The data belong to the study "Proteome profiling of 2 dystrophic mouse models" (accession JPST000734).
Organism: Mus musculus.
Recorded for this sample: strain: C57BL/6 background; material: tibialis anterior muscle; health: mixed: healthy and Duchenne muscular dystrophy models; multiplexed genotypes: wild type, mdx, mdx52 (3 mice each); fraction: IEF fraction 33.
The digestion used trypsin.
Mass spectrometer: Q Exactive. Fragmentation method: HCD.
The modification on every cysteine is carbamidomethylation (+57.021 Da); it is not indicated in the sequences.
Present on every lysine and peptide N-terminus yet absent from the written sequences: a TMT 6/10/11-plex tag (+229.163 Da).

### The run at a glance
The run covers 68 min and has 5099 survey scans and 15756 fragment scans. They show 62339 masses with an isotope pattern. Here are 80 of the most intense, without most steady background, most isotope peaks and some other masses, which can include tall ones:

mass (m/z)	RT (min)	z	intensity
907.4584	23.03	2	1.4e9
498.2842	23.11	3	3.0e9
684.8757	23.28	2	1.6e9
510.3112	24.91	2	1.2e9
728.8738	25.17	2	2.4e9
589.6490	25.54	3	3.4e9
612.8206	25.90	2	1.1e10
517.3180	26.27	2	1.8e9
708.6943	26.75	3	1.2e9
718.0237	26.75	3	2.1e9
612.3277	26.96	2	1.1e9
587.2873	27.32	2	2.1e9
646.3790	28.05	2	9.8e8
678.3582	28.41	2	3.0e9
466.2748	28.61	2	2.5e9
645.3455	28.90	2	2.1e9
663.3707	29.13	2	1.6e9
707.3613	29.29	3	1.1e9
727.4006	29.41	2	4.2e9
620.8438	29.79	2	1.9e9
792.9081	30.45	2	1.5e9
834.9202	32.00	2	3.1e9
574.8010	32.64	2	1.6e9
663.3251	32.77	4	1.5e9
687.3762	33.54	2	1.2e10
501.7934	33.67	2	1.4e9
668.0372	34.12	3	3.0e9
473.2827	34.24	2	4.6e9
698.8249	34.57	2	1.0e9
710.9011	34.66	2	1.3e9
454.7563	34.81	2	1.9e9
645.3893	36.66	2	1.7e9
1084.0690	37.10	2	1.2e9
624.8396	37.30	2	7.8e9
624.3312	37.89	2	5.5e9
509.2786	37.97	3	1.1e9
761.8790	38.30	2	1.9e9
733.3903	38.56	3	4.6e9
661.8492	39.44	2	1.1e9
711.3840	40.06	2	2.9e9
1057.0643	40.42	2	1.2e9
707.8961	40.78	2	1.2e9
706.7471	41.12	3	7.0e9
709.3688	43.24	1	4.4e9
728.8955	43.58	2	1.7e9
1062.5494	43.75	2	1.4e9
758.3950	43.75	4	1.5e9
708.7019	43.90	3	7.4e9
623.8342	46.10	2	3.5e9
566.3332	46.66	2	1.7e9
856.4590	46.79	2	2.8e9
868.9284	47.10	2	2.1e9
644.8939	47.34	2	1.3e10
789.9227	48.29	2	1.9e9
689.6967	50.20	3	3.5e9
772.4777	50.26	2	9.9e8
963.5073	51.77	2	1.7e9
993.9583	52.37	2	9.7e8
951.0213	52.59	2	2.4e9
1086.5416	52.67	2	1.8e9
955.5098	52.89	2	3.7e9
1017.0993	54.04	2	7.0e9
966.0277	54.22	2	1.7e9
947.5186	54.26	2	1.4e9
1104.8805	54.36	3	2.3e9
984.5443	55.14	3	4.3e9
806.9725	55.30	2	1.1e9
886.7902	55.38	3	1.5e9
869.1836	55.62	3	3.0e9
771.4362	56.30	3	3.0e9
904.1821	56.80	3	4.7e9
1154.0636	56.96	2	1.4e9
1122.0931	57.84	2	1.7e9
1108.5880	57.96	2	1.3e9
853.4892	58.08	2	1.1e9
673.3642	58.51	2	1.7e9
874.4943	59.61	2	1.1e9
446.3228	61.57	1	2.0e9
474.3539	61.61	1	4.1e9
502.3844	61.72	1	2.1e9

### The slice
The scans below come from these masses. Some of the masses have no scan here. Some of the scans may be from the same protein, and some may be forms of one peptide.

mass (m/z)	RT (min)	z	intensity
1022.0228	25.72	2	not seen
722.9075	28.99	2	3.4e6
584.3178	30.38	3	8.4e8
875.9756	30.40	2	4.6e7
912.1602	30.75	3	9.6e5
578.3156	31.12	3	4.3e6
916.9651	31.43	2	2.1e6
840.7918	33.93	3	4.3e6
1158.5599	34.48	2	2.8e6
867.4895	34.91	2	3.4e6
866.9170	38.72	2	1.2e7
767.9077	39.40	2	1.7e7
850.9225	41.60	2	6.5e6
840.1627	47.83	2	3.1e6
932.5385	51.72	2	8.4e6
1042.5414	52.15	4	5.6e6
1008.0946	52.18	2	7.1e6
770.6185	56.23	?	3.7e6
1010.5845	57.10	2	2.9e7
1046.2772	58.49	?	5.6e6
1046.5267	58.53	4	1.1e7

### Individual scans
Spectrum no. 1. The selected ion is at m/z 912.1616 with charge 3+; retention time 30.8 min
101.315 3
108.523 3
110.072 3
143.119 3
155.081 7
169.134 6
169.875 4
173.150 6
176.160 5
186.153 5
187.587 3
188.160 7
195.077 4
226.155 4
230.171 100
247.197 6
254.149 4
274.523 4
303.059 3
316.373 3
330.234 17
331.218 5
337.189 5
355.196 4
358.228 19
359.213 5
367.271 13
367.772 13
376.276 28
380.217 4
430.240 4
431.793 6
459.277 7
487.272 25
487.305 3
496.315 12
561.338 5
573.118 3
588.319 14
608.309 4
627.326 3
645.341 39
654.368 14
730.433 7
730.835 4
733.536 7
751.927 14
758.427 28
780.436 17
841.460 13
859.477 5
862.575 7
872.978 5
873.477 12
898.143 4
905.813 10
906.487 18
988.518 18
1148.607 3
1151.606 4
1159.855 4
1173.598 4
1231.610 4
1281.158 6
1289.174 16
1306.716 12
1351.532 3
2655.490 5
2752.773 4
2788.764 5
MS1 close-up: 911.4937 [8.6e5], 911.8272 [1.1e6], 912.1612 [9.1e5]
Potential peptides:
#1 QETGITEGQGPVGEEEEKK selected as M+2 - 0.99
Protein: Density-regulated protein (Denr, Q9CQJ6)
Explained peaks: 155.08 = int(GP), 230.17 = intact tag, 254.15 = int(GPV), 330.23 = a1+, 358.23 = b1+, 367.27 = y2++, 367.77 = y2++ iso1, 376.28 = y1+, 431.79 = y3++, 459.28 = a2+, 487.27 = b2+, 487.31 = y4-H2O++, 496.32 = y4++, 588.32 = b3+, 627.33 = b4-H2O+, 645.34 = b4+, 730.43 = a5+, 733.54 = y2+, 751.93 = y9++, 758.43 = b5+, 780.44 = y10++, 841.46 = b6-H2O+, 859.48 = b6+, 862.58 = y3+, 872.98 = y12++, 873.48 = y12++ iso1, 905.81 = p-NH3+++, 988.52 = b7+, 1173.60 = b9+, 1306.72 = y7+

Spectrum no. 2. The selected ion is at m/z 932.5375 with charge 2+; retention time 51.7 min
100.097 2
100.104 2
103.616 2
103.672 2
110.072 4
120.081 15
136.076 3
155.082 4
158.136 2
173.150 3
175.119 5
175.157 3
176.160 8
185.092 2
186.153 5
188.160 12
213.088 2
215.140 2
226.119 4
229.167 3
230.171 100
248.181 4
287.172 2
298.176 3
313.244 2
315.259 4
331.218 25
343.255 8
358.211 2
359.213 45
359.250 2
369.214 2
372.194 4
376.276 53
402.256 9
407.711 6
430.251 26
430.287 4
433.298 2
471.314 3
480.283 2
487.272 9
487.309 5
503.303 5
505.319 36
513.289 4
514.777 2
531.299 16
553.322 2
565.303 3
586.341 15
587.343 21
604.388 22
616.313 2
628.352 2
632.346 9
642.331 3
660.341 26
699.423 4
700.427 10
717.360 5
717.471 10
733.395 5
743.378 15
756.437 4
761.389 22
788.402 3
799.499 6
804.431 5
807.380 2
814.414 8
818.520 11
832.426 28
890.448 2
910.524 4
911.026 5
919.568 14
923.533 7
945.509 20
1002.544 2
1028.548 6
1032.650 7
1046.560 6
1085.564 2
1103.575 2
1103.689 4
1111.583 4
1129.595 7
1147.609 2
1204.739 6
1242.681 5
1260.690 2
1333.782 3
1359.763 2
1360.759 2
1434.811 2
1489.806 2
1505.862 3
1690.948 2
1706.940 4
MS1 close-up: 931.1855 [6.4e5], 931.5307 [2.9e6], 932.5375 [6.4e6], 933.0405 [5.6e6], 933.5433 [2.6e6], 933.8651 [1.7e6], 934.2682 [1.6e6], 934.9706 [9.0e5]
Potential peptides:
#1 EATETALTTLVEK - 0.99
Protein: Sarcoplasmic/endoplasmic reticulum calcium ATPase 1 (Atp2a1, Q8R429)
Explained peaks: 215.14 = int(LT), 230.17 = intact tag, 331.22 = a1+, 359.21 = b1+, 359.25 = y1-NH3+, 376.28 = y1+, 402.26 = a2+, 430.25 = b2+, 487.31 = y2-H2O+, 503.30 = a3+, 505.32 = y2+, 513.29 = b3-H2O+, 531.30 = b3+, 604.39 = y3+, 632.35 = a4+, 642.33 = b4-H2O+, 660.34 = b4+, 717.47 = y4+, 733.40 = a5+, 743.38 = b5-H2O+, 761.39 = b5+, 804.43 = a6+, 814.41 = b6-H2O+, 818.52 = y5+, 832.43 = b6+, 919.57 = y6+, 923.53 = p-H2O++, 945.51 = b7+, 1028.55 = b8-H2O+, 1032.65 = y7+, 1046.56 = b8+, 1103.69 = y8+, 1129.60 = b9-H2O+, 1147.61 = b9+, 1204.74 = y9+, 1242.68 = b10-H2O+, 1260.69 = b10+, 1333.78 = y10+, 1359.76 = b11+, 1360.76 = b11+ iso1, 1505.86 = y12+

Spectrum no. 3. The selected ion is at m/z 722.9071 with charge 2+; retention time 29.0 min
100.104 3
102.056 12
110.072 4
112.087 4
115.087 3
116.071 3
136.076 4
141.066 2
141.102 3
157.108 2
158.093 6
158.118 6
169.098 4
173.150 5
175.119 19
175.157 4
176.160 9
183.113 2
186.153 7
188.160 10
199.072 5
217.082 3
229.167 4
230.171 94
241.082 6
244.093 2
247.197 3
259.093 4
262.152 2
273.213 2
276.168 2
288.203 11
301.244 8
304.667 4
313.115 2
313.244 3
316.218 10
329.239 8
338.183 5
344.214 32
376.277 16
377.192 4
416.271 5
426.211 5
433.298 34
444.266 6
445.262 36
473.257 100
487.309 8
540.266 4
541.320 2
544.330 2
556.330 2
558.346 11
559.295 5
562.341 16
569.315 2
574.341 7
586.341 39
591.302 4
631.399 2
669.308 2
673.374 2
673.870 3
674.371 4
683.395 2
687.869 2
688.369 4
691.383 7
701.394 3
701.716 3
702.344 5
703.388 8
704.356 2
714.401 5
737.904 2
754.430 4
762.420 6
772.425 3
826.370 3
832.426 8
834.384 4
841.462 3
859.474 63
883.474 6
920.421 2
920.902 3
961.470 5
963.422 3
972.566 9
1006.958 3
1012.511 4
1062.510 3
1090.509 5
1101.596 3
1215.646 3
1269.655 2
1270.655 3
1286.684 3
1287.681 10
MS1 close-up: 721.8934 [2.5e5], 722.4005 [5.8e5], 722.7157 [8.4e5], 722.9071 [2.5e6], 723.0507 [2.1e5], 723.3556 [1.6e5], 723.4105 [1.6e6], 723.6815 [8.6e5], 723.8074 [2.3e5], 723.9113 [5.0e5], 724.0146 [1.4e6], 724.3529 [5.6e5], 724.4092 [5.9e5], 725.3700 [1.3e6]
Potential peptides:
#1 NELPAEEGK - 0.99
Protein: Sarcoplasmic/endoplasmic reticulum calcium ATPase 1 (Atp2a1, Q8R429) (or a close relative)
Explained peaks: 102.06 = Imm-E, 141.10 = int(PA-CO), 169.10 = int(PA), 230.17 = intact tag, 241.08 = int(EE-H2O), 259.09 = int(EE), 316.22 = a1+, 344.21 = b1+, 376.28 = y1+, 416.27 = y2-NH3+, 433.30 = y2+, 445.26 = a2+, 473.26 = b2+, 544.33 = y3-H2O+, 558.35 = a3+, 562.34 = y3+, 569.32 = b3-NH3+, 586.34 = b3+, 673.37 = y4-H2O+, 683.40 = b4+, 691.38 = y4+, 714.40 = p-NH3++, 754.43 = b5+, 762.42 = y5+, 841.46 = y6-H2O+, 859.47 = y6+, 883.47 = b6+, 972.57 = y7+, 1012.51 = b7+, 1101.60 = y8+

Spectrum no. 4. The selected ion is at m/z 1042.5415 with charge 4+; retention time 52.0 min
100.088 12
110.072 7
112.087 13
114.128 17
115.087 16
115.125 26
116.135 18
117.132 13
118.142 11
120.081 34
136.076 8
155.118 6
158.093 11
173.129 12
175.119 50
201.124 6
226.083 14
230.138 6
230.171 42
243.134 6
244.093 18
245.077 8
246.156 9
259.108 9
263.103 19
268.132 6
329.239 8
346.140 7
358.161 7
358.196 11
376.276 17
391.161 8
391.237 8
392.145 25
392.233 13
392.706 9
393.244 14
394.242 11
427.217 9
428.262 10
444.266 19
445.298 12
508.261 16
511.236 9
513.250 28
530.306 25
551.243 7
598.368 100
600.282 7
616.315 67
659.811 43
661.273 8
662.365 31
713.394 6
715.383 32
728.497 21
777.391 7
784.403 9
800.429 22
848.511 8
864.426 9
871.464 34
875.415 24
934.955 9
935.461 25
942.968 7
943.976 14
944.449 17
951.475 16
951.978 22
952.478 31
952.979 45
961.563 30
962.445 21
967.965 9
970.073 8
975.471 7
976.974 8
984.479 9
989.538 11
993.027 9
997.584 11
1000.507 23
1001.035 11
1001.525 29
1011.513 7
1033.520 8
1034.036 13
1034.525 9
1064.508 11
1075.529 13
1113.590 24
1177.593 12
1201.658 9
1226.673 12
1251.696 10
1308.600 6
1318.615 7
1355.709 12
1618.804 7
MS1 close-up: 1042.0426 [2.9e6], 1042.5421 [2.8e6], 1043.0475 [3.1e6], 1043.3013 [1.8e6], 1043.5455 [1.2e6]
Potential peptides:
#1 VDGDVCSLNEFSITGSTYAPEGEVLKN[-17.0265]DKPVR - 0.35
#2 another sequence or form - 0.65
Protein: Sarcoplasmic/endoplasmic reticulum calcium ATPase 1 (Atp2a1, Q8R429), if the peptide is right
Explained peaks: 112.09 = Imm-R-NH3, 120.08 = Imm-F, 136.08 = Imm-Y, 158.09 = y1-NH3+, 175.12 = y1+, 230.17 = intact tag, 329.24 = b1+, 391.16 = int(NEF), 444.27 = b2+, 616.32 = b4+, 715.38 = b5+, 728.50 = y4+, 848.51 = y11++, 875.42 = b6+, 961.56 = y13++, 962.45 = b7+, 1075.53 = b8+, 1251.70 = y19++, 1318.62 = b10+

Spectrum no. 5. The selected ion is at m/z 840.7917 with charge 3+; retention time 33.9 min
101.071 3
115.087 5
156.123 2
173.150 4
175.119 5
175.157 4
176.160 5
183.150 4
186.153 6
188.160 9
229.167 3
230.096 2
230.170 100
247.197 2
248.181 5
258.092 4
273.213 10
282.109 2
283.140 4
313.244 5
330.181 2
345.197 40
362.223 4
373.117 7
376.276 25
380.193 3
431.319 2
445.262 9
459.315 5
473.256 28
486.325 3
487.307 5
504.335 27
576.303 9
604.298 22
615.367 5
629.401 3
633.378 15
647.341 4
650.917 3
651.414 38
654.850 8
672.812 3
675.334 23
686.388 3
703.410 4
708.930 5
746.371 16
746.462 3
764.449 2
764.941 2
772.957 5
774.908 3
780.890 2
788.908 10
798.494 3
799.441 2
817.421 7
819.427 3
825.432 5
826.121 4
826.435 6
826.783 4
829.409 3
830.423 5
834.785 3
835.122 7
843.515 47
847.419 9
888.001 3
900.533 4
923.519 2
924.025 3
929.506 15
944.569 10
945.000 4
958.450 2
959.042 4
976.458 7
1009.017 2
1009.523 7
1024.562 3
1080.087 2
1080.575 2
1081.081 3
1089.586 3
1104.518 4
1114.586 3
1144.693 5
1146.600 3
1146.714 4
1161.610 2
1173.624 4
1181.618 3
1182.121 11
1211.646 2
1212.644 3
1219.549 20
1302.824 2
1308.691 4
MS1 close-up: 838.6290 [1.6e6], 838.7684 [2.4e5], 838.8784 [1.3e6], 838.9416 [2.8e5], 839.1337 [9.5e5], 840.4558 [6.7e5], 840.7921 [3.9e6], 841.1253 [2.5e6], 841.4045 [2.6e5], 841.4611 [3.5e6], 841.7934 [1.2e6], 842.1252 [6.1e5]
Potential peptides:
#1 DQMAATEQDKTPLQ[+0.9840]QK - 0.99
Protein: Sarcoplasmic/endoplasmic reticulum calcium ATPase 1 (Atp2a1, Q8R429)
Explained peaks: 101.07 = Imm-Q, 230.17 = intact tag, 345.20 = b1+, 376.28 = y1+, 431.32 = int(KT-CO), 445.26 = a2+, 459.32 = int(KT), 473.26 = b2+, 486.33 = y2-H2O+, 487.31 = y2-NH3+, 504.34 = y2+, 576.30 = a3+, 604.30 = b3+, 615.37 = y3-H2O+, 633.38 = y3+, 647.34 = a4+, 651.41 = y7++, 675.33 = b4+, 708.93 = y8++, 746.37 = b5+, 746.46 = y4+, 764.45 = y9-NH3++, 772.96 = y9++, 788.91 = b10++, 819.43 = a6+, 829.41 = b6-H2O+, 830.42 = b11-H2O++, 834.79 = p-H2O+++, 835.12 = p-NH3+++, 843.52 = y5+, 847.42 = b6+, 888.00 = y11++, 923.52 = y12++, 924.03 = y12++ iso1, 944.57 = y6+, 958.45 = b7-H2O+, 959.04 = y13++, 976.46 = b7+, 1009.02 = b14++, 1024.56 = y14++, 1104.52 = b8+, 1219.55 = b9+

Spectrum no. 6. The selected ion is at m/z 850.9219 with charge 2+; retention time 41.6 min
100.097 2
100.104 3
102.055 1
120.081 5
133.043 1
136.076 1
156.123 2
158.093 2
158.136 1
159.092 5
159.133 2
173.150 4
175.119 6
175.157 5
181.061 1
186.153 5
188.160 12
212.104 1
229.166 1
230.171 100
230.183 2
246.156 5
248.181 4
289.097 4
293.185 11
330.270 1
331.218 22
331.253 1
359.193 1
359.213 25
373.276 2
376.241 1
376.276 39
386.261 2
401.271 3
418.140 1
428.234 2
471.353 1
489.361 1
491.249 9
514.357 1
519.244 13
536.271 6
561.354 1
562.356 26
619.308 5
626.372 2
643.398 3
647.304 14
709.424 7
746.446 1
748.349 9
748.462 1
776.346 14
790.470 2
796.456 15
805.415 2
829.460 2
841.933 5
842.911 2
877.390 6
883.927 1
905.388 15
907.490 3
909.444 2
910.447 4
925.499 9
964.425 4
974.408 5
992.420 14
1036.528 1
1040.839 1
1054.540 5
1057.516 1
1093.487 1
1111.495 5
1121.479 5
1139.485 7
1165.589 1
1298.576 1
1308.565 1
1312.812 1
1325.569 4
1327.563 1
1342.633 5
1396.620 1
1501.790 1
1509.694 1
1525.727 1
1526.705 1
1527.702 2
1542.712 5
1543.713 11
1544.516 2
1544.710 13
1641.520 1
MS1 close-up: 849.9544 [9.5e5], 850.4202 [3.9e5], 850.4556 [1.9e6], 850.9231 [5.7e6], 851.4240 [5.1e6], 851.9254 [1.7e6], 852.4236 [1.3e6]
Potential peptides:
#1 ECQEESFWK - 0.99
Protein: OCIA domain-containing protein 2 (Ociad2, Q9D8W7)
Explained peaks: 102.06 = Imm-E, 120.08 = Imm-F, 133.04 = Imm-C(cam), 159.09 = Imm-W, 230.17 = intact tag, 289.10 = int(CQ), 331.22 = a1+, 359.21 = b1+, 376.28 = y1+, 418.14 = int(CQE), 491.25 = a2+, 519.24 = b2+, 562.36 = y2+, 619.31 = a3+, 647.30 = b3+, 709.42 = y3+, 748.35 = a4+, 776.35 = b4+, 796.46 = y4+, 877.39 = a5+, 905.39 = b5+, 907.49 = y5-H2O+, 925.50 = y5+, 964.43 = a6+, 974.41 = b6-H2O+, 992.42 = b6+, 1036.53 = y6-H2O+, 1054.54 = y6+, 1111.50 = a7+, 1121.48 = b7-H2O+, 1139.49 = b7+, 1325.57 = b8+, 1342.63 = y8+

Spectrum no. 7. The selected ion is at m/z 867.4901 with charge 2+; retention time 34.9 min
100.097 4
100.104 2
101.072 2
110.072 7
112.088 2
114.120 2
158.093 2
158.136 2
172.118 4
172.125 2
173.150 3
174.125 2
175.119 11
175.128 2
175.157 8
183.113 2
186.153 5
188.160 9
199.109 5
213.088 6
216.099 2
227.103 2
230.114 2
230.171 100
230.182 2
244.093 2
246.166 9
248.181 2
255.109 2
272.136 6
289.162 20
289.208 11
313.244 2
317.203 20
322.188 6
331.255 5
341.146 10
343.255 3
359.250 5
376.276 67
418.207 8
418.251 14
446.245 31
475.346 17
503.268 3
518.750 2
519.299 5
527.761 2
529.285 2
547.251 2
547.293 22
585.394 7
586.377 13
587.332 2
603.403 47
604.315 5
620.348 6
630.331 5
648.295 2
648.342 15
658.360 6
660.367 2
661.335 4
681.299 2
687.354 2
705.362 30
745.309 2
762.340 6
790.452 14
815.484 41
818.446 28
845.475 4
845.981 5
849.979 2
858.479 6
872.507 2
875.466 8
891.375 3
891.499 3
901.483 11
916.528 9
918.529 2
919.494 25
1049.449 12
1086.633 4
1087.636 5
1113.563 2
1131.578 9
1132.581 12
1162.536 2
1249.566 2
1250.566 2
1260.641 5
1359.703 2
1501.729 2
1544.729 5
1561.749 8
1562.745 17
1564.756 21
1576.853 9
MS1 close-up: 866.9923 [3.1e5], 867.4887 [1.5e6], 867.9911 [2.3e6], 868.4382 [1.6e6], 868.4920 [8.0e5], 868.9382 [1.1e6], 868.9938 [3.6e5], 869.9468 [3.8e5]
Potential peptides:
#1 SETTGLTPDQVK - 0.99
Protein: Sarcoplasmic/endoplasmic reticulum calcium ATPase 1 (Atp2a1, Q8R429)
Explained peaks: 101.07 = Imm-Q, 199.11 = int(TP), 213.09 = int(PD), 216.10 = int(DQ-CO), 230.17 = intact tag, 244.09 = int(DQ), 289.21 = a1+, 317.20 = b1+, 341.15 = int(PDQ), 359.25 = y1-NH3+, 376.28 = y1+, 418.25 = a2+, 446.25 = b2+, 475.35 = y2+, 519.30 = a3+, 529.29 = b3-H2O+, 547.29 = b3+, 585.39 = y3-H2O+, 586.38 = y3-NH3+, 603.40 = y3+, 620.35 = a4+, 630.33 = b4-H2O+, 648.34 = b4+, 687.35 = b5-H2O+, 705.36 = b5+, 790.45 = a6+, 815.48 = y5+, 818.45 = b6+, 858.48 = p-H2O++, 891.50 = a7+, 901.48 = b7-H2O+, 916.53 = y6+, 919.49 = b7+, 1086.63 = y8+, 1113.56 = b9-H2O+, 1131.58 = b9+, 1132.58 = b9+ iso1

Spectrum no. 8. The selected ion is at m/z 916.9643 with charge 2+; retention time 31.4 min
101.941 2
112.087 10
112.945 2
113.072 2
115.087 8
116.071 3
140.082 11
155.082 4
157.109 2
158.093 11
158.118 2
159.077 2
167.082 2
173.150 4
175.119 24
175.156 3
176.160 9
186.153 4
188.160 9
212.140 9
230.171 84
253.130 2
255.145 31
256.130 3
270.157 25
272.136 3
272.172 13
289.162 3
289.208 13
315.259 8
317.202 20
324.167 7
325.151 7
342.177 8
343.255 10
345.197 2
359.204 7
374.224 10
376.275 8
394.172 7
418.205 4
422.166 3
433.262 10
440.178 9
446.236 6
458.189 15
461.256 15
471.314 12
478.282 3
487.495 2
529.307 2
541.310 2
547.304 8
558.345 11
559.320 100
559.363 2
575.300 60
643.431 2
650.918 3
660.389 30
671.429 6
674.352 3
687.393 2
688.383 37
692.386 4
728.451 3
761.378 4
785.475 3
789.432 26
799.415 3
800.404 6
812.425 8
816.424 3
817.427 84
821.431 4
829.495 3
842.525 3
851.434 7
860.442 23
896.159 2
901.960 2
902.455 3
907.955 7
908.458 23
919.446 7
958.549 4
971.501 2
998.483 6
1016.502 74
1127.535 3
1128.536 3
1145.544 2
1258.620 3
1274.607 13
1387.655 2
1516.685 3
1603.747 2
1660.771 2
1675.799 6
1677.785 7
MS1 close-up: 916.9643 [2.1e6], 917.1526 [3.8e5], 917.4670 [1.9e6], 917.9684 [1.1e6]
Potential peptides:
#1 SGSNLEPGTSDLSSPR - 0.99
Protein: Protein phosphatase 1 regulatory subunit 3A (Ppp1r3a, Q99MR9)
Explained peaks: 112.09 = Imm-R-NH3, 155.08 = int(PG), 157.11 = y1-H2O+, 158.09 = y1-NH3+, 159.08 = int(GT), 175.12 = y1+, 230.17 = intact tag, 255.15 = y2-NH3+, 256.13 = int(PGT), 272.17 = y2+, 289.21 = a1+, 317.20 = b1+, 342.18 = y3-NH3+, 359.20 = y3+, 374.22 = b2+, 433.26 = a3+, 446.24 = y4+, 458.19 = int(PGTSD), 461.26 = b3+, 541.31 = y5-H2O+, 547.30 = a4+, 559.32 = y5+, 575.30 = b4+, 660.39 = a5+, 674.35 = y6+, 688.38 = b5+, 761.38 = y7+, 789.43 = a6+, 799.42 = b6-H2O+, 800.40 = b6-NH3+, 817.43 = b6+, 907.96 = p-H2O++, 908.46 = p-NH3++, 919.45 = y9+, 971.50 = b8+, 998.48 = y10-H2O+, 1016.50 = y10+, 1127.54 = y11-H2O+, 1128.54 = y11-H2O+ iso1, 1145.54 = y11+, 1258.62 = y12+, 1274.61 = b11+

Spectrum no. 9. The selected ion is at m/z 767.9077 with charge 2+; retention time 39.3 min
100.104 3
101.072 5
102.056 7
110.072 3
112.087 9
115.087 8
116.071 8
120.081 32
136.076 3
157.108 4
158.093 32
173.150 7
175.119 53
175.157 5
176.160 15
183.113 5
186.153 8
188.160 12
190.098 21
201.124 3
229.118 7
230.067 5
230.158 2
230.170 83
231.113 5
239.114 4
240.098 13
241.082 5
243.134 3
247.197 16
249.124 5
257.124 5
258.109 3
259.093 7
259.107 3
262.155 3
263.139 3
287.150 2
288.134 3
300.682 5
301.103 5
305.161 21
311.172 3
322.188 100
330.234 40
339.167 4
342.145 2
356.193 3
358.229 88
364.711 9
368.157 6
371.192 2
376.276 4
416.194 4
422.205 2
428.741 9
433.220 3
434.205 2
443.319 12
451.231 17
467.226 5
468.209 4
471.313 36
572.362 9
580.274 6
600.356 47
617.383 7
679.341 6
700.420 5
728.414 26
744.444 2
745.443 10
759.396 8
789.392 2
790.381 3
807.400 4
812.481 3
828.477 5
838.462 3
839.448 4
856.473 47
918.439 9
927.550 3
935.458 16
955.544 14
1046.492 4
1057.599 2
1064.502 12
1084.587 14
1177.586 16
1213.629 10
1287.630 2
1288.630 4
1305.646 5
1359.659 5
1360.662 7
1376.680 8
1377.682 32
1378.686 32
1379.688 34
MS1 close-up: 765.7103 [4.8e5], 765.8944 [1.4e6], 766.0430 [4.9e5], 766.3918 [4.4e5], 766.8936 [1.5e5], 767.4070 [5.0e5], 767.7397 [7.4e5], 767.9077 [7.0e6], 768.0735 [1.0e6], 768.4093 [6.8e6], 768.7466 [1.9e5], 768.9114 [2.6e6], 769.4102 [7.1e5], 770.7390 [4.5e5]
Potential peptides:
#1 QLEQQVEEFR - 0.99
Protein: Apolipoprotein A-IV (Apoa4, P06728)
Explained peaks: 101.07 = Imm-Q, 102.06 = Imm-E, 112.09 = Imm-R-NH3, 120.08 = Imm-F, 157.11 = y1-H2O+, 158.09 = y1-NH3+, 175.12 = y1+, 201.12 = int(VE-CO), 229.12 = int(VE), 230.17 = intact tag, 240.10 = int(EQ-H2O), 241.08 = int(EE-H2O), 243.13 = int(LE), 257.12 = int(QQ), 258.11 = int(EQ), 259.09 = int(EE), 305.16 = y2-NH3+, 322.19 = y2+, 330.23 = a1+, 356.19 = int(QQV), 358.23 = b1+, 371.19 = int(LEQ), 433.22 = y3-H2O+, 434.21 = y3-NH3+, 443.32 = a2+, 451.23 = y3+, 471.31 = b2+, 572.36 = a3+, 580.27 = y4+, 600.36 = b3+, 679.34 = y5+, 700.42 = a4+, 728.41 = b4+, 759.40 = p-NH3++, 789.39 = y6-H2O+, 790.38 = y6-NH3+, 807.40 = y6+, 828.48 = a5+, 838.46 = b5-H2O+, 839.45 = b5-NH3+, 856.47 = b5+, 918.44 = y7-NH3+, 927.55 = a6+, 935.46 = y7+, 955.54 = b6+, 1046.49 = y8-H2O+, 1064.50 = y8+, 1084.59 = b7+, 1177.59 = y9+, 1213.63 = b8+

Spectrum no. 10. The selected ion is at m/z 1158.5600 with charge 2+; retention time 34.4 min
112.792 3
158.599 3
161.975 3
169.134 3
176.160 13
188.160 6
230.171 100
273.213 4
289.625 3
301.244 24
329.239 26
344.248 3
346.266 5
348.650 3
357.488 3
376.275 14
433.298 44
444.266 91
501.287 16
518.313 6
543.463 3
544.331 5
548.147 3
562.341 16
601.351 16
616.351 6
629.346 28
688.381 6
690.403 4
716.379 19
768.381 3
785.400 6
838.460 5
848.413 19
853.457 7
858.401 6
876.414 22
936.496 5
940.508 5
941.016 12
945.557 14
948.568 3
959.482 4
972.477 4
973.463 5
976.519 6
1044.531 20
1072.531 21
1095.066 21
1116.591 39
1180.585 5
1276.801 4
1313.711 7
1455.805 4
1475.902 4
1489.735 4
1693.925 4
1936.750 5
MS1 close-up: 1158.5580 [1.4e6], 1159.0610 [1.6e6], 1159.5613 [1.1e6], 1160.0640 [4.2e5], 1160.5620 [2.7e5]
Potential peptides:
#1 VDGQSCPVPM[+15.9949]M[+15.9949]YQEGK - 0.99
Protein: Antithrombin-III (Serpinc1, P32261)
Explained peaks: 230.17 = intact tag, 301.24 = a1+, 329.24 = b1+, 376.28 = y1+, 433.30 = y2+, 444.27 = b2+, 501.29 = b3+, 544.33 = y3-H2O+, 562.34 = y3+, 601.35 = a4+, 629.35 = b4+, 688.38 = a5+, 690.40 = y4+, 716.38 = b5+, 848.41 = a6+, 853.46 = y5+, 858.40 = b6-H2O+, 876.41 = b6+, 936.50 = y6-CH4SO+, 973.46 = b7+, 1044.53 = a8+, 1072.53 = b8+, 1180.59 = y8-CH4SO+

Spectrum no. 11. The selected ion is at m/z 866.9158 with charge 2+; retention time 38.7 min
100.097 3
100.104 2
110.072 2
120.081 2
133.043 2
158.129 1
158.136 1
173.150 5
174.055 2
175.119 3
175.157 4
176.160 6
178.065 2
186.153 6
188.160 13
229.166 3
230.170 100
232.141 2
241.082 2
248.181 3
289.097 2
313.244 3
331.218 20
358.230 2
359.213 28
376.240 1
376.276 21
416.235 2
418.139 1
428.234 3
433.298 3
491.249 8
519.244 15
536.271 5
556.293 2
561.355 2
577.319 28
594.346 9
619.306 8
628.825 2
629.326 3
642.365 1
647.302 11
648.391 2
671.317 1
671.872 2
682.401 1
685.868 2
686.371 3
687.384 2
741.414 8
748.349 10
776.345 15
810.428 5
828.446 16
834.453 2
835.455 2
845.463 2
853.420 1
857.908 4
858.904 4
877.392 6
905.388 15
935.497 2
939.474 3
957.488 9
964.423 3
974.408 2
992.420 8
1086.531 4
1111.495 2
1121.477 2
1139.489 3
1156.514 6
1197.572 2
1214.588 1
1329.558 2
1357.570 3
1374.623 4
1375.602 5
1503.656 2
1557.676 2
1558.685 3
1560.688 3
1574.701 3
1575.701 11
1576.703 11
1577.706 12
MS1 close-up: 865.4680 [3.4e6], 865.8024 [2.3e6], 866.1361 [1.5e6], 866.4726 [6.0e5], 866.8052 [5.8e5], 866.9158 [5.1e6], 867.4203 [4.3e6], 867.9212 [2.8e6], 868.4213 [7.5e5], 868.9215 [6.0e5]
Compared with scan 6, the neutral mass is about 31.99 Da heavier. The peaks in common include scan 6's b1+, b2+, b3+, b4+, b5+, b6+, b7+ and y1+. Moved by the same mass: scan 6's b8+ to 1357.57, y2+ to 594.35, y3+ to 741.41, y4+ to 828.45, y5+ to 957.49.
Potential peptides:
#1 ECQEESFW[+31.9898]K - 0.90
Protein: OCIA domain-containing protein 2 (Ociad2, Q9D8W7)
Explained peaks: 120.08 = Imm-F, 133.04 = Imm-C(cam), 230.17 = intact tag, 289.10 = int(CQ), 331.22 = a1+, 359.21 = b1+, 376.28 = y1+, 418.14 = int(CQE), 491.25 = a2+, 519.24 = b2+, 577.32 = y2-NH3+, 594.35 = y2+, 619.31 = a3+, 647.30 = b3+, 741.41 = y3+, 748.35 = a4+, 776.35 = b4+, 810.43 = y4-H2O+, 828.45 = y4+, 857.91 = p-H2O++, 877.39 = a5+, 905.39 = b5+, 939.47 = y5-H2O+, 957.49 = y5+, 964.42 = a6+, 974.41 = b6-H2O+, 992.42 = b6+, 1086.53 = y6+, 1111.50 = a7+, 1121.48 = b7-H2O+, 1139.49 = b7+, 1197.57 = y7-NH3+, 1214.59 = y7+, 1329.56 = a8+, 1357.57 = b8+, 1374.62 = y8+

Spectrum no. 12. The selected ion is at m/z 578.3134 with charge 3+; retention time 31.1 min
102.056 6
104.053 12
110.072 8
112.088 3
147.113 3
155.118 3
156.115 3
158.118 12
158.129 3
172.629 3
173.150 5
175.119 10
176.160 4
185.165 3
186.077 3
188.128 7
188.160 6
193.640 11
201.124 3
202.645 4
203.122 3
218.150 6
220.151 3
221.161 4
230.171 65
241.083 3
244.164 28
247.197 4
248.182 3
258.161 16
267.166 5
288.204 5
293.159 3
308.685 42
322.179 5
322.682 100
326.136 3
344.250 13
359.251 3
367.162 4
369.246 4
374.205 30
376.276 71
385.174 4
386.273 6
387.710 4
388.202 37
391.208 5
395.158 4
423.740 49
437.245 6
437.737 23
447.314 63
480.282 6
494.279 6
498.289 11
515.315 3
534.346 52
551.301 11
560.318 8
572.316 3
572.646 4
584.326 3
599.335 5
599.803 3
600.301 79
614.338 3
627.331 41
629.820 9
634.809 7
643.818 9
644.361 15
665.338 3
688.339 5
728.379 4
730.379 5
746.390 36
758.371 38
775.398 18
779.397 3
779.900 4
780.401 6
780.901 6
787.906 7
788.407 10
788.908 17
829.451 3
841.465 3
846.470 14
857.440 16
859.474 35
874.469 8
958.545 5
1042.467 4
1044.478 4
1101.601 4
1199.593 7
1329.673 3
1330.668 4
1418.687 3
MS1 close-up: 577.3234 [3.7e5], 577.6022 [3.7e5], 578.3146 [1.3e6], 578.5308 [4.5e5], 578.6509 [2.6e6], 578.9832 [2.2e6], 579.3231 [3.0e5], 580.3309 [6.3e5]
Potential peptides:
#1 REEMVLDD[-18.0106]SAK - 0.75
#2 REEMVLD[-18.0106]DSAK - 0.15
The peaks do not settle the modification site.
Protein: Sarcoplasmic/endoplasmic reticulum calcium ATPase 1 (Atp2a1, Q8R429)
Explained peaks (top candidate): 102.06 = Imm-E, 104.05 = Imm-M, 112.09 = Imm-R-NH3, 193.64 = b1++, 230.17 = intact tag, 258.16 = b2++, 322.68 = b3++, 326.14 = int(LDD[-18.0106]), 359.25 = y1-NH3+, 376.28 = y1+, 386.27 = b1+, 388.20 = b4++, 437.74 = b5++, 447.31 = y2+, 494.28 = b6++, 498.29 = b2-NH3+, 515.32 = b2+, 534.35 = y3+, 572.32 = p-H2O+++, 572.65 = p-NH3+++, 600.30 = b8++, 614.34 = y4-NH3+, 627.33 = b3-NH3+, 634.81 = b9-H2O++, 643.82 = b9++, 644.36 = b3+, 665.34 = y10-H2O++, 728.38 = y5-H2O+, 746.39 = y5+, 758.37 = b4-NH3+, 775.40 = b4+, 841.47 = y6-H2O+, 846.47 = a5+, 857.44 = b5-NH3+, 859.47 = y6+, 874.47 = b5+, 958.55 = y7+, 1199.59 = b8+

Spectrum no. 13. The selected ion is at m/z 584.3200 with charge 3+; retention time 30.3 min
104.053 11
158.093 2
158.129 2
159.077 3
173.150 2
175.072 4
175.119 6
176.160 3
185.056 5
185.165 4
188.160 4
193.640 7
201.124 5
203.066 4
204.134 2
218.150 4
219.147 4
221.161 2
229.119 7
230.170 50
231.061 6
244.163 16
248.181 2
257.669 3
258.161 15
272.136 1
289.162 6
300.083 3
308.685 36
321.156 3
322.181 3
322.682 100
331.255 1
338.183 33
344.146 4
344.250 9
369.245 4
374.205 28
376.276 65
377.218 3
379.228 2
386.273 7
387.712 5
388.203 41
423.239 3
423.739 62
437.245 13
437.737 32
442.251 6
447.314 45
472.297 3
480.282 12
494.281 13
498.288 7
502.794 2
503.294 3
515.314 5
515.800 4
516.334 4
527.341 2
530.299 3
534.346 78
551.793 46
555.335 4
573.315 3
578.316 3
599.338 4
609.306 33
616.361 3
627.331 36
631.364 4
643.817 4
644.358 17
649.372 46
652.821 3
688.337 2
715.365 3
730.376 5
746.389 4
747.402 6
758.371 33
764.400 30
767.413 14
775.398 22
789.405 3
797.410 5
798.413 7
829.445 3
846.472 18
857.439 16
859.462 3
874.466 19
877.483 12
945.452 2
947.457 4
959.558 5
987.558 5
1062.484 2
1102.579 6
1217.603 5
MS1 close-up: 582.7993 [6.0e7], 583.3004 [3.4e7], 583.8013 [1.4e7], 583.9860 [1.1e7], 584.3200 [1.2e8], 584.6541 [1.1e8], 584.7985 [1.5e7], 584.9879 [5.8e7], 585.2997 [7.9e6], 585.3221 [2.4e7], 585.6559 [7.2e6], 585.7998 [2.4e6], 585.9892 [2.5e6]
Potential peptides:
#1 REEMVLDDSAK - 0.99
Protein: Sarcoplasmic/endoplasmic reticulum calcium ATPase 1 (Atp2a1, Q8R429)
Explained peaks: 104.05 = Imm-M, 159.08 = int(SA), 175.07 = int(DS-CO), 185.06 = int(DS-H2O), 193.64 = b1++, 201.12 = int(LD-CO), 203.07 = int(DS), 229.12 = int(LD), 230.17 = intact tag, 231.06 = int(DD), 258.16 = b2++, 322.68 = b3++, 344.15 = int(LDD), 376.28 = y1+, 386.27 = b1+, 388.20 = b4++, 437.74 = b5++, 447.31 = y2+, 494.28 = b6++, 498.29 = b2-NH3+, 515.31 = b2+, 516.33 = y3-H2O+, 534.35 = y3+, 551.79 = b7++, 578.32 = p-H2O+++, 609.31 = b8++, 616.36 = a3+, 627.33 = b3-NH3+, 631.36 = y4-H2O+, 643.82 = b9-H2O++, 644.36 = b3+, 649.37 = y4+, 652.82 = b9++, 688.34 = b10++, 746.39 = y5-H2O+, 747.40 = a4+, 758.37 = b4-NH3+, 764.40 = y5+, 775.40 = b4+, 846.47 = a5+, 857.44 = b5-NH3+, 874.47 = b5+, 877.48 = y6+, 959.56 = a6+, 987.56 = b6+, 1102.58 = b7+, 1217.60 = b8+

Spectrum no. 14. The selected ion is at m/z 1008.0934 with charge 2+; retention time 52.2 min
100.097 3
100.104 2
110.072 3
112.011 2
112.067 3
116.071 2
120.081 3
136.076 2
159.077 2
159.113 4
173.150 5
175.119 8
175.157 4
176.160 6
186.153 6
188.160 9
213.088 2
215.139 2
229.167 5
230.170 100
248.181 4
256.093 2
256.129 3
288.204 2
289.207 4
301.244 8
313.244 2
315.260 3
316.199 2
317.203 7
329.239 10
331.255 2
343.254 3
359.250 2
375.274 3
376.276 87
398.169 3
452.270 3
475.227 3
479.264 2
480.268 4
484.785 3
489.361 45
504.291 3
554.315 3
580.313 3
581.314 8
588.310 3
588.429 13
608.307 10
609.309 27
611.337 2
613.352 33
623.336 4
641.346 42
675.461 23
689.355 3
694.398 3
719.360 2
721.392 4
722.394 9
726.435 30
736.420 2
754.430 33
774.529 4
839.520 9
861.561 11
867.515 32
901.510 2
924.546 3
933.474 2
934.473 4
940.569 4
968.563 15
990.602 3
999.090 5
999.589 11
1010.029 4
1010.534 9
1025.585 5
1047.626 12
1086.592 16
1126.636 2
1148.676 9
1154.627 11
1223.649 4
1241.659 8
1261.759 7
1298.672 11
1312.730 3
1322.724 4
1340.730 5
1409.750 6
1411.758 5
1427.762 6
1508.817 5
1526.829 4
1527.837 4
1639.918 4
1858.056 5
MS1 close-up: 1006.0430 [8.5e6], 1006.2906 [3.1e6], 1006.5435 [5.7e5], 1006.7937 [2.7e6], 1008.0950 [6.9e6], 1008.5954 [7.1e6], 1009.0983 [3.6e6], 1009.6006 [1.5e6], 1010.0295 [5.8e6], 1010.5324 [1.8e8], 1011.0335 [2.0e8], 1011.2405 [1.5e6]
Potential peptides:
#1 VD[-18.0106]QSILTGESVSVIK - 0.85
#2 another sequence or form - 0.15
Protein: Sarcoplasmic/endoplasmic reticulum calcium ATPase 1 (Atp2a1, Q8R429) (or a close relative)
Explained peaks: 159.08 = int(TG), 215.14 = int(LT), 230.17 = intact tag, 301.24 = a1+, 329.24 = b1+, 359.25 = y1-NH3+, 376.28 = y1+, 489.36 = y2+, 554.32 = b3+, 588.43 = y3+, 613.35 = a4+, 623.34 = b4-H2O+, 641.35 = b4+, 675.46 = y4+, 726.44 = a5+, 736.42 = b5-H2O+, 754.43 = b5+, 774.53 = y5+, 839.52 = a6+, 861.56 = y6+, 867.52 = b6+, 940.57 = a7+, 968.56 = b7+, 990.60 = y7+, 999.09 = p-H2O++, 999.59 = p-NH3++, 1025.59 = b8+, 1047.63 = y8+, 1126.64 = a9+, 1148.68 = y9+, 1154.63 = b9+, 1223.65 = b10-H2O+, 1241.66 = b10+, 1261.76 = y10+, 1312.73 = a11+, 1322.72 = b11-H2O+, 1340.73 = b11+, 1409.75 = b12-H2O+, 1427.76 = b12+, 1508.82 = b13-H2O+, 1526.83 = b13+, 1527.84 = b13+ iso1, 1639.92 = b14+

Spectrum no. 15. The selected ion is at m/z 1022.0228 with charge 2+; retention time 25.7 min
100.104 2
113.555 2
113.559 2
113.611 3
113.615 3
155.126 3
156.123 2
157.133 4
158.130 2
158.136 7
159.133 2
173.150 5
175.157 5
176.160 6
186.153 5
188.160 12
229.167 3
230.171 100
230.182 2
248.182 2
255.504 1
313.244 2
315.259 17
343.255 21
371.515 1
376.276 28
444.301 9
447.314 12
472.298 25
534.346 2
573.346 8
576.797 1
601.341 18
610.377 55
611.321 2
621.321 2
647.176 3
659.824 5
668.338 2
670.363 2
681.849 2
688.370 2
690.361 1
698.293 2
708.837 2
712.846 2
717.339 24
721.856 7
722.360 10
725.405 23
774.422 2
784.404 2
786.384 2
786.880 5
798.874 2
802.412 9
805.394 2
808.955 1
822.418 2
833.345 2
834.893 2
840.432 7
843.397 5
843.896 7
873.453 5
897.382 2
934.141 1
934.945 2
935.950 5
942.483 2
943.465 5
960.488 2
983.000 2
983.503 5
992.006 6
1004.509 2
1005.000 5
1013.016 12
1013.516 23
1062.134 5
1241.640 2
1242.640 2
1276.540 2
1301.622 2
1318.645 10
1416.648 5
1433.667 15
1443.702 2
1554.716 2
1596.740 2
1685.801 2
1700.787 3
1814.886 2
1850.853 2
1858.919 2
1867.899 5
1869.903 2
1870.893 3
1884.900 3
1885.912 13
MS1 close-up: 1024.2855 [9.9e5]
Potential peptides:
#1 LEESNASSRDDYAK - 0.99
Protein: Protein phosphatase 1 regulatory subunit 3A (Ppp1r3a, Q99MR9)
Explained peaks: 230.17 = intact tag, 315.26 = a1+, 343.26 = b1+, 376.28 = y1+, 444.30 = a2+, 447.31 = y2+, 472.30 = b2+, 573.35 = a3+, 576.80 = y8-H2O++, 601.34 = b3+, 610.38 = y3+, 621.32 = y9++, 659.82 = b10++, 670.36 = b4-H2O+, 688.37 = b4+, 717.34 = b11++, 721.86 = y11++, 722.36 = y11++ iso1, 725.41 = y4+, 774.42 = a5+, 784.40 = b5-H2O+, 786.38 = y12++, 798.87 = b12++, 802.41 = b5+, 822.42 = y5-H2O+, 840.43 = y5+, 873.45 = b6+, 942.48 = b7-H2O+, 943.47 = b7-NH3+, 960.49 = b7+, 1013.02 = p-H2O++, 1013.52 = p-NH3++, 1241.64 = y9+, 1242.64 = y9+ iso1, 1301.62 = b10-NH3+, 1318.65 = b10+, 1416.65 = b11-NH3+, 1433.67 = b11+, 1554.72 = y12-NH3+, 1596.74 = b12+, 1700.79 = y13+

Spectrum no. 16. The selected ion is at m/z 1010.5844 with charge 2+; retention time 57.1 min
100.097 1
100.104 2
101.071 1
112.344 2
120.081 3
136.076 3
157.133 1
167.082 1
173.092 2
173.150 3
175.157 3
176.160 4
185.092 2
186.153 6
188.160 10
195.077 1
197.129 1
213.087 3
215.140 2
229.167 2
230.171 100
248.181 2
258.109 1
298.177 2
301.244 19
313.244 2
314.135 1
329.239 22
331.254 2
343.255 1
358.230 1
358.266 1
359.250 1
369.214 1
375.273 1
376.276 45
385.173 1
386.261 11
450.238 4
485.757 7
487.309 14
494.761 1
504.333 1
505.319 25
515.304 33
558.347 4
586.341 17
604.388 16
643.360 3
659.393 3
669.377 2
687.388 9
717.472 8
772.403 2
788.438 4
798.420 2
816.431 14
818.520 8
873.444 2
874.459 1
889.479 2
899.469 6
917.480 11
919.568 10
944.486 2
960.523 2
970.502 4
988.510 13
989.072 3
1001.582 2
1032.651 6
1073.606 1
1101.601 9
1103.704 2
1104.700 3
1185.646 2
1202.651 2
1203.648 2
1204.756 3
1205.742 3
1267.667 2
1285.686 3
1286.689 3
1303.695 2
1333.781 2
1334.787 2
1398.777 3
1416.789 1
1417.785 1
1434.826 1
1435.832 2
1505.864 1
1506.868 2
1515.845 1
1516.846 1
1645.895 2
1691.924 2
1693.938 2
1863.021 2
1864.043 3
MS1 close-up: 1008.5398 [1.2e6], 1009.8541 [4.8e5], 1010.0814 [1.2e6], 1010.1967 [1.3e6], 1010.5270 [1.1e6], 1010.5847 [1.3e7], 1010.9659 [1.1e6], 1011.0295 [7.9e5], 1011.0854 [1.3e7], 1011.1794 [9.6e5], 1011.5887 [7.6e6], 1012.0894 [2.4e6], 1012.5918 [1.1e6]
Relative to scan 2, this peptide measures about 156.09 Da heavier. Recurring here: scan 2's y2+, y3+, y4+, y5+, y6+, y7+, y10+ and y12+. Shifted by that mass: that scan's b1+ to 515.30 (b3+ here), b2+ to 586.34 (b4+ here), b3+ to 687.39 (b5+ here), b4+ to 816.43 (b6+ here), b5+ to 917.48 (b7+ here).
Potential peptides:
#1 VGEATETALTTLVEK - 0.99
Protein: Sarcoplasmic/endoplasmic reticulum calcium ATPase 1 (Atp2a1, Q8R429)
Explained peaks: 173.09 = int(AT), 197.13 = int(LT-H2O), 215.14 = int(LT), 230.17 = intact tag, 258.11 = int(GEA), 301.24 = a1+, 329.24 = b1+, 358.27 = a2+, 359.25 = y1-NH3+, 376.28 = y1+, 386.26 = b2+, 487.31 = a3+, 505.32 = y2+, 515.30 = b3+, 558.35 = a4+, 586.34 = b4+, 604.39 = y3+, 659.39 = a5+, 669.38 = b5-H2O+, 687.39 = b5+, 717.47 = y4+, 788.44 = a6+, 798.42 = b6-H2O+, 816.43 = b6+, 818.52 = y5+, 889.48 = a7+, 899.47 = b7-H2O+, 917.48 = b7+, 919.57 = y6+, 960.52 = a8+, 970.50 = b8-H2O+, 988.51 = b8+, 1001.58 = p-H2O++, 1032.65 = y7+, 1073.61 = a9+, 1101.60 = b9+, 1202.65 = b10+, 1203.65 = b10+ iso1, 1285.69 = b11-H2O+, 1286.69 = b11-H2O+ iso1, 1303.70 = b11+, 1333.78 = y10+, 1334.79 = y10+ iso1, 1398.78 = b12-H2O+, 1416.79 = b12+, 1417.79 = b12+ iso1, 1434.83 = y11+, 1435.83 = y11+ iso1, 1505.86 = y12+, 1506.87 = y12+ iso1, 1515.85 = b13+, 1516.85 = b13+ iso1, 1691.92 = y14+

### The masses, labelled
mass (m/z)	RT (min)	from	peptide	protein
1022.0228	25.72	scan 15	LEESNASSRDDYAK	Ppp1r3a
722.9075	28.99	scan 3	NELPAEEGK	Atp2a1 (or a close relative)
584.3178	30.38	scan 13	REEMVLDDSAK	Atp2a1
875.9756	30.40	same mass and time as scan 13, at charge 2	REEMVLDDSAK	Atp2a1
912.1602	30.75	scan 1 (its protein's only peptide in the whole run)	QETGITEGQGPVGEEEEKK selected as M+2	Denr (rests on one peptide)
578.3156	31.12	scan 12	REEMVLDD[-18.0106]SAK (site uncertain)	Atp2a1
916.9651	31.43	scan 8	SGSNLEPGTSDLSSPR	Ppp1r3a
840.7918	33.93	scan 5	DQMAATEQDKTPLQ[+0.9840]QK	Atp2a1
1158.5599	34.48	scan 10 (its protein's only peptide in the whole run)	VDGQSCPVPM[+15.9949]M[+15.9949]YQEGK	Serpinc1 (rests on one peptide)
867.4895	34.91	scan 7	SETTGLTPDQVK	Atp2a1
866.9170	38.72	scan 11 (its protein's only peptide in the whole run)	ECQEESFW[+31.9898]K	Ociad2 (rests on one peptide)
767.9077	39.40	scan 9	QLEQQVEEFR	Apoa4
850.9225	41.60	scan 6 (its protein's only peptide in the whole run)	ECQEESFWK	Ociad2 (rests on one peptide)
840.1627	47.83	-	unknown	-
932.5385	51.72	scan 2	EATETALTTLVEK	Atp2a1
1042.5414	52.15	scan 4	VDGDVCSLNEFSITGSTYAPEGEVLKN[-17.0265]DKPVR (only a guess)	Atp2a1, if the peptide is right
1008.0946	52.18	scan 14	VD[-18.0106]QSILTGESVSVIK	Atp2a1 (or a close relative)
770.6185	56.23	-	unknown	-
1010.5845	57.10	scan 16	VGEATETALTTLVEK	Atp2a1
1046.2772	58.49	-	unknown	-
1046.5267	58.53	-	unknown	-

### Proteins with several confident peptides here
- Scans 2, 3, 5, 7, 12, 13, 14 and 16: 7 peptides of Sarcoplasmic/endoplasmic reticulum calcium ATPase 1 (Atp2a1, Q8R429). These scans cover residues 19-30, 39-47, 175-189, 237-252, 437-451 and 573-583 of its 994 residues. 2 of the peptides could also come from a close relative. Scan 4 may belong here too.
- Scans 8 and 15: 2 peptides of Protein phosphatase 1 regulatory subunit 3A (Ppp1r3a, Q99MR9). These scans cover residues 485-498 and 581-596 of its 1089 residues.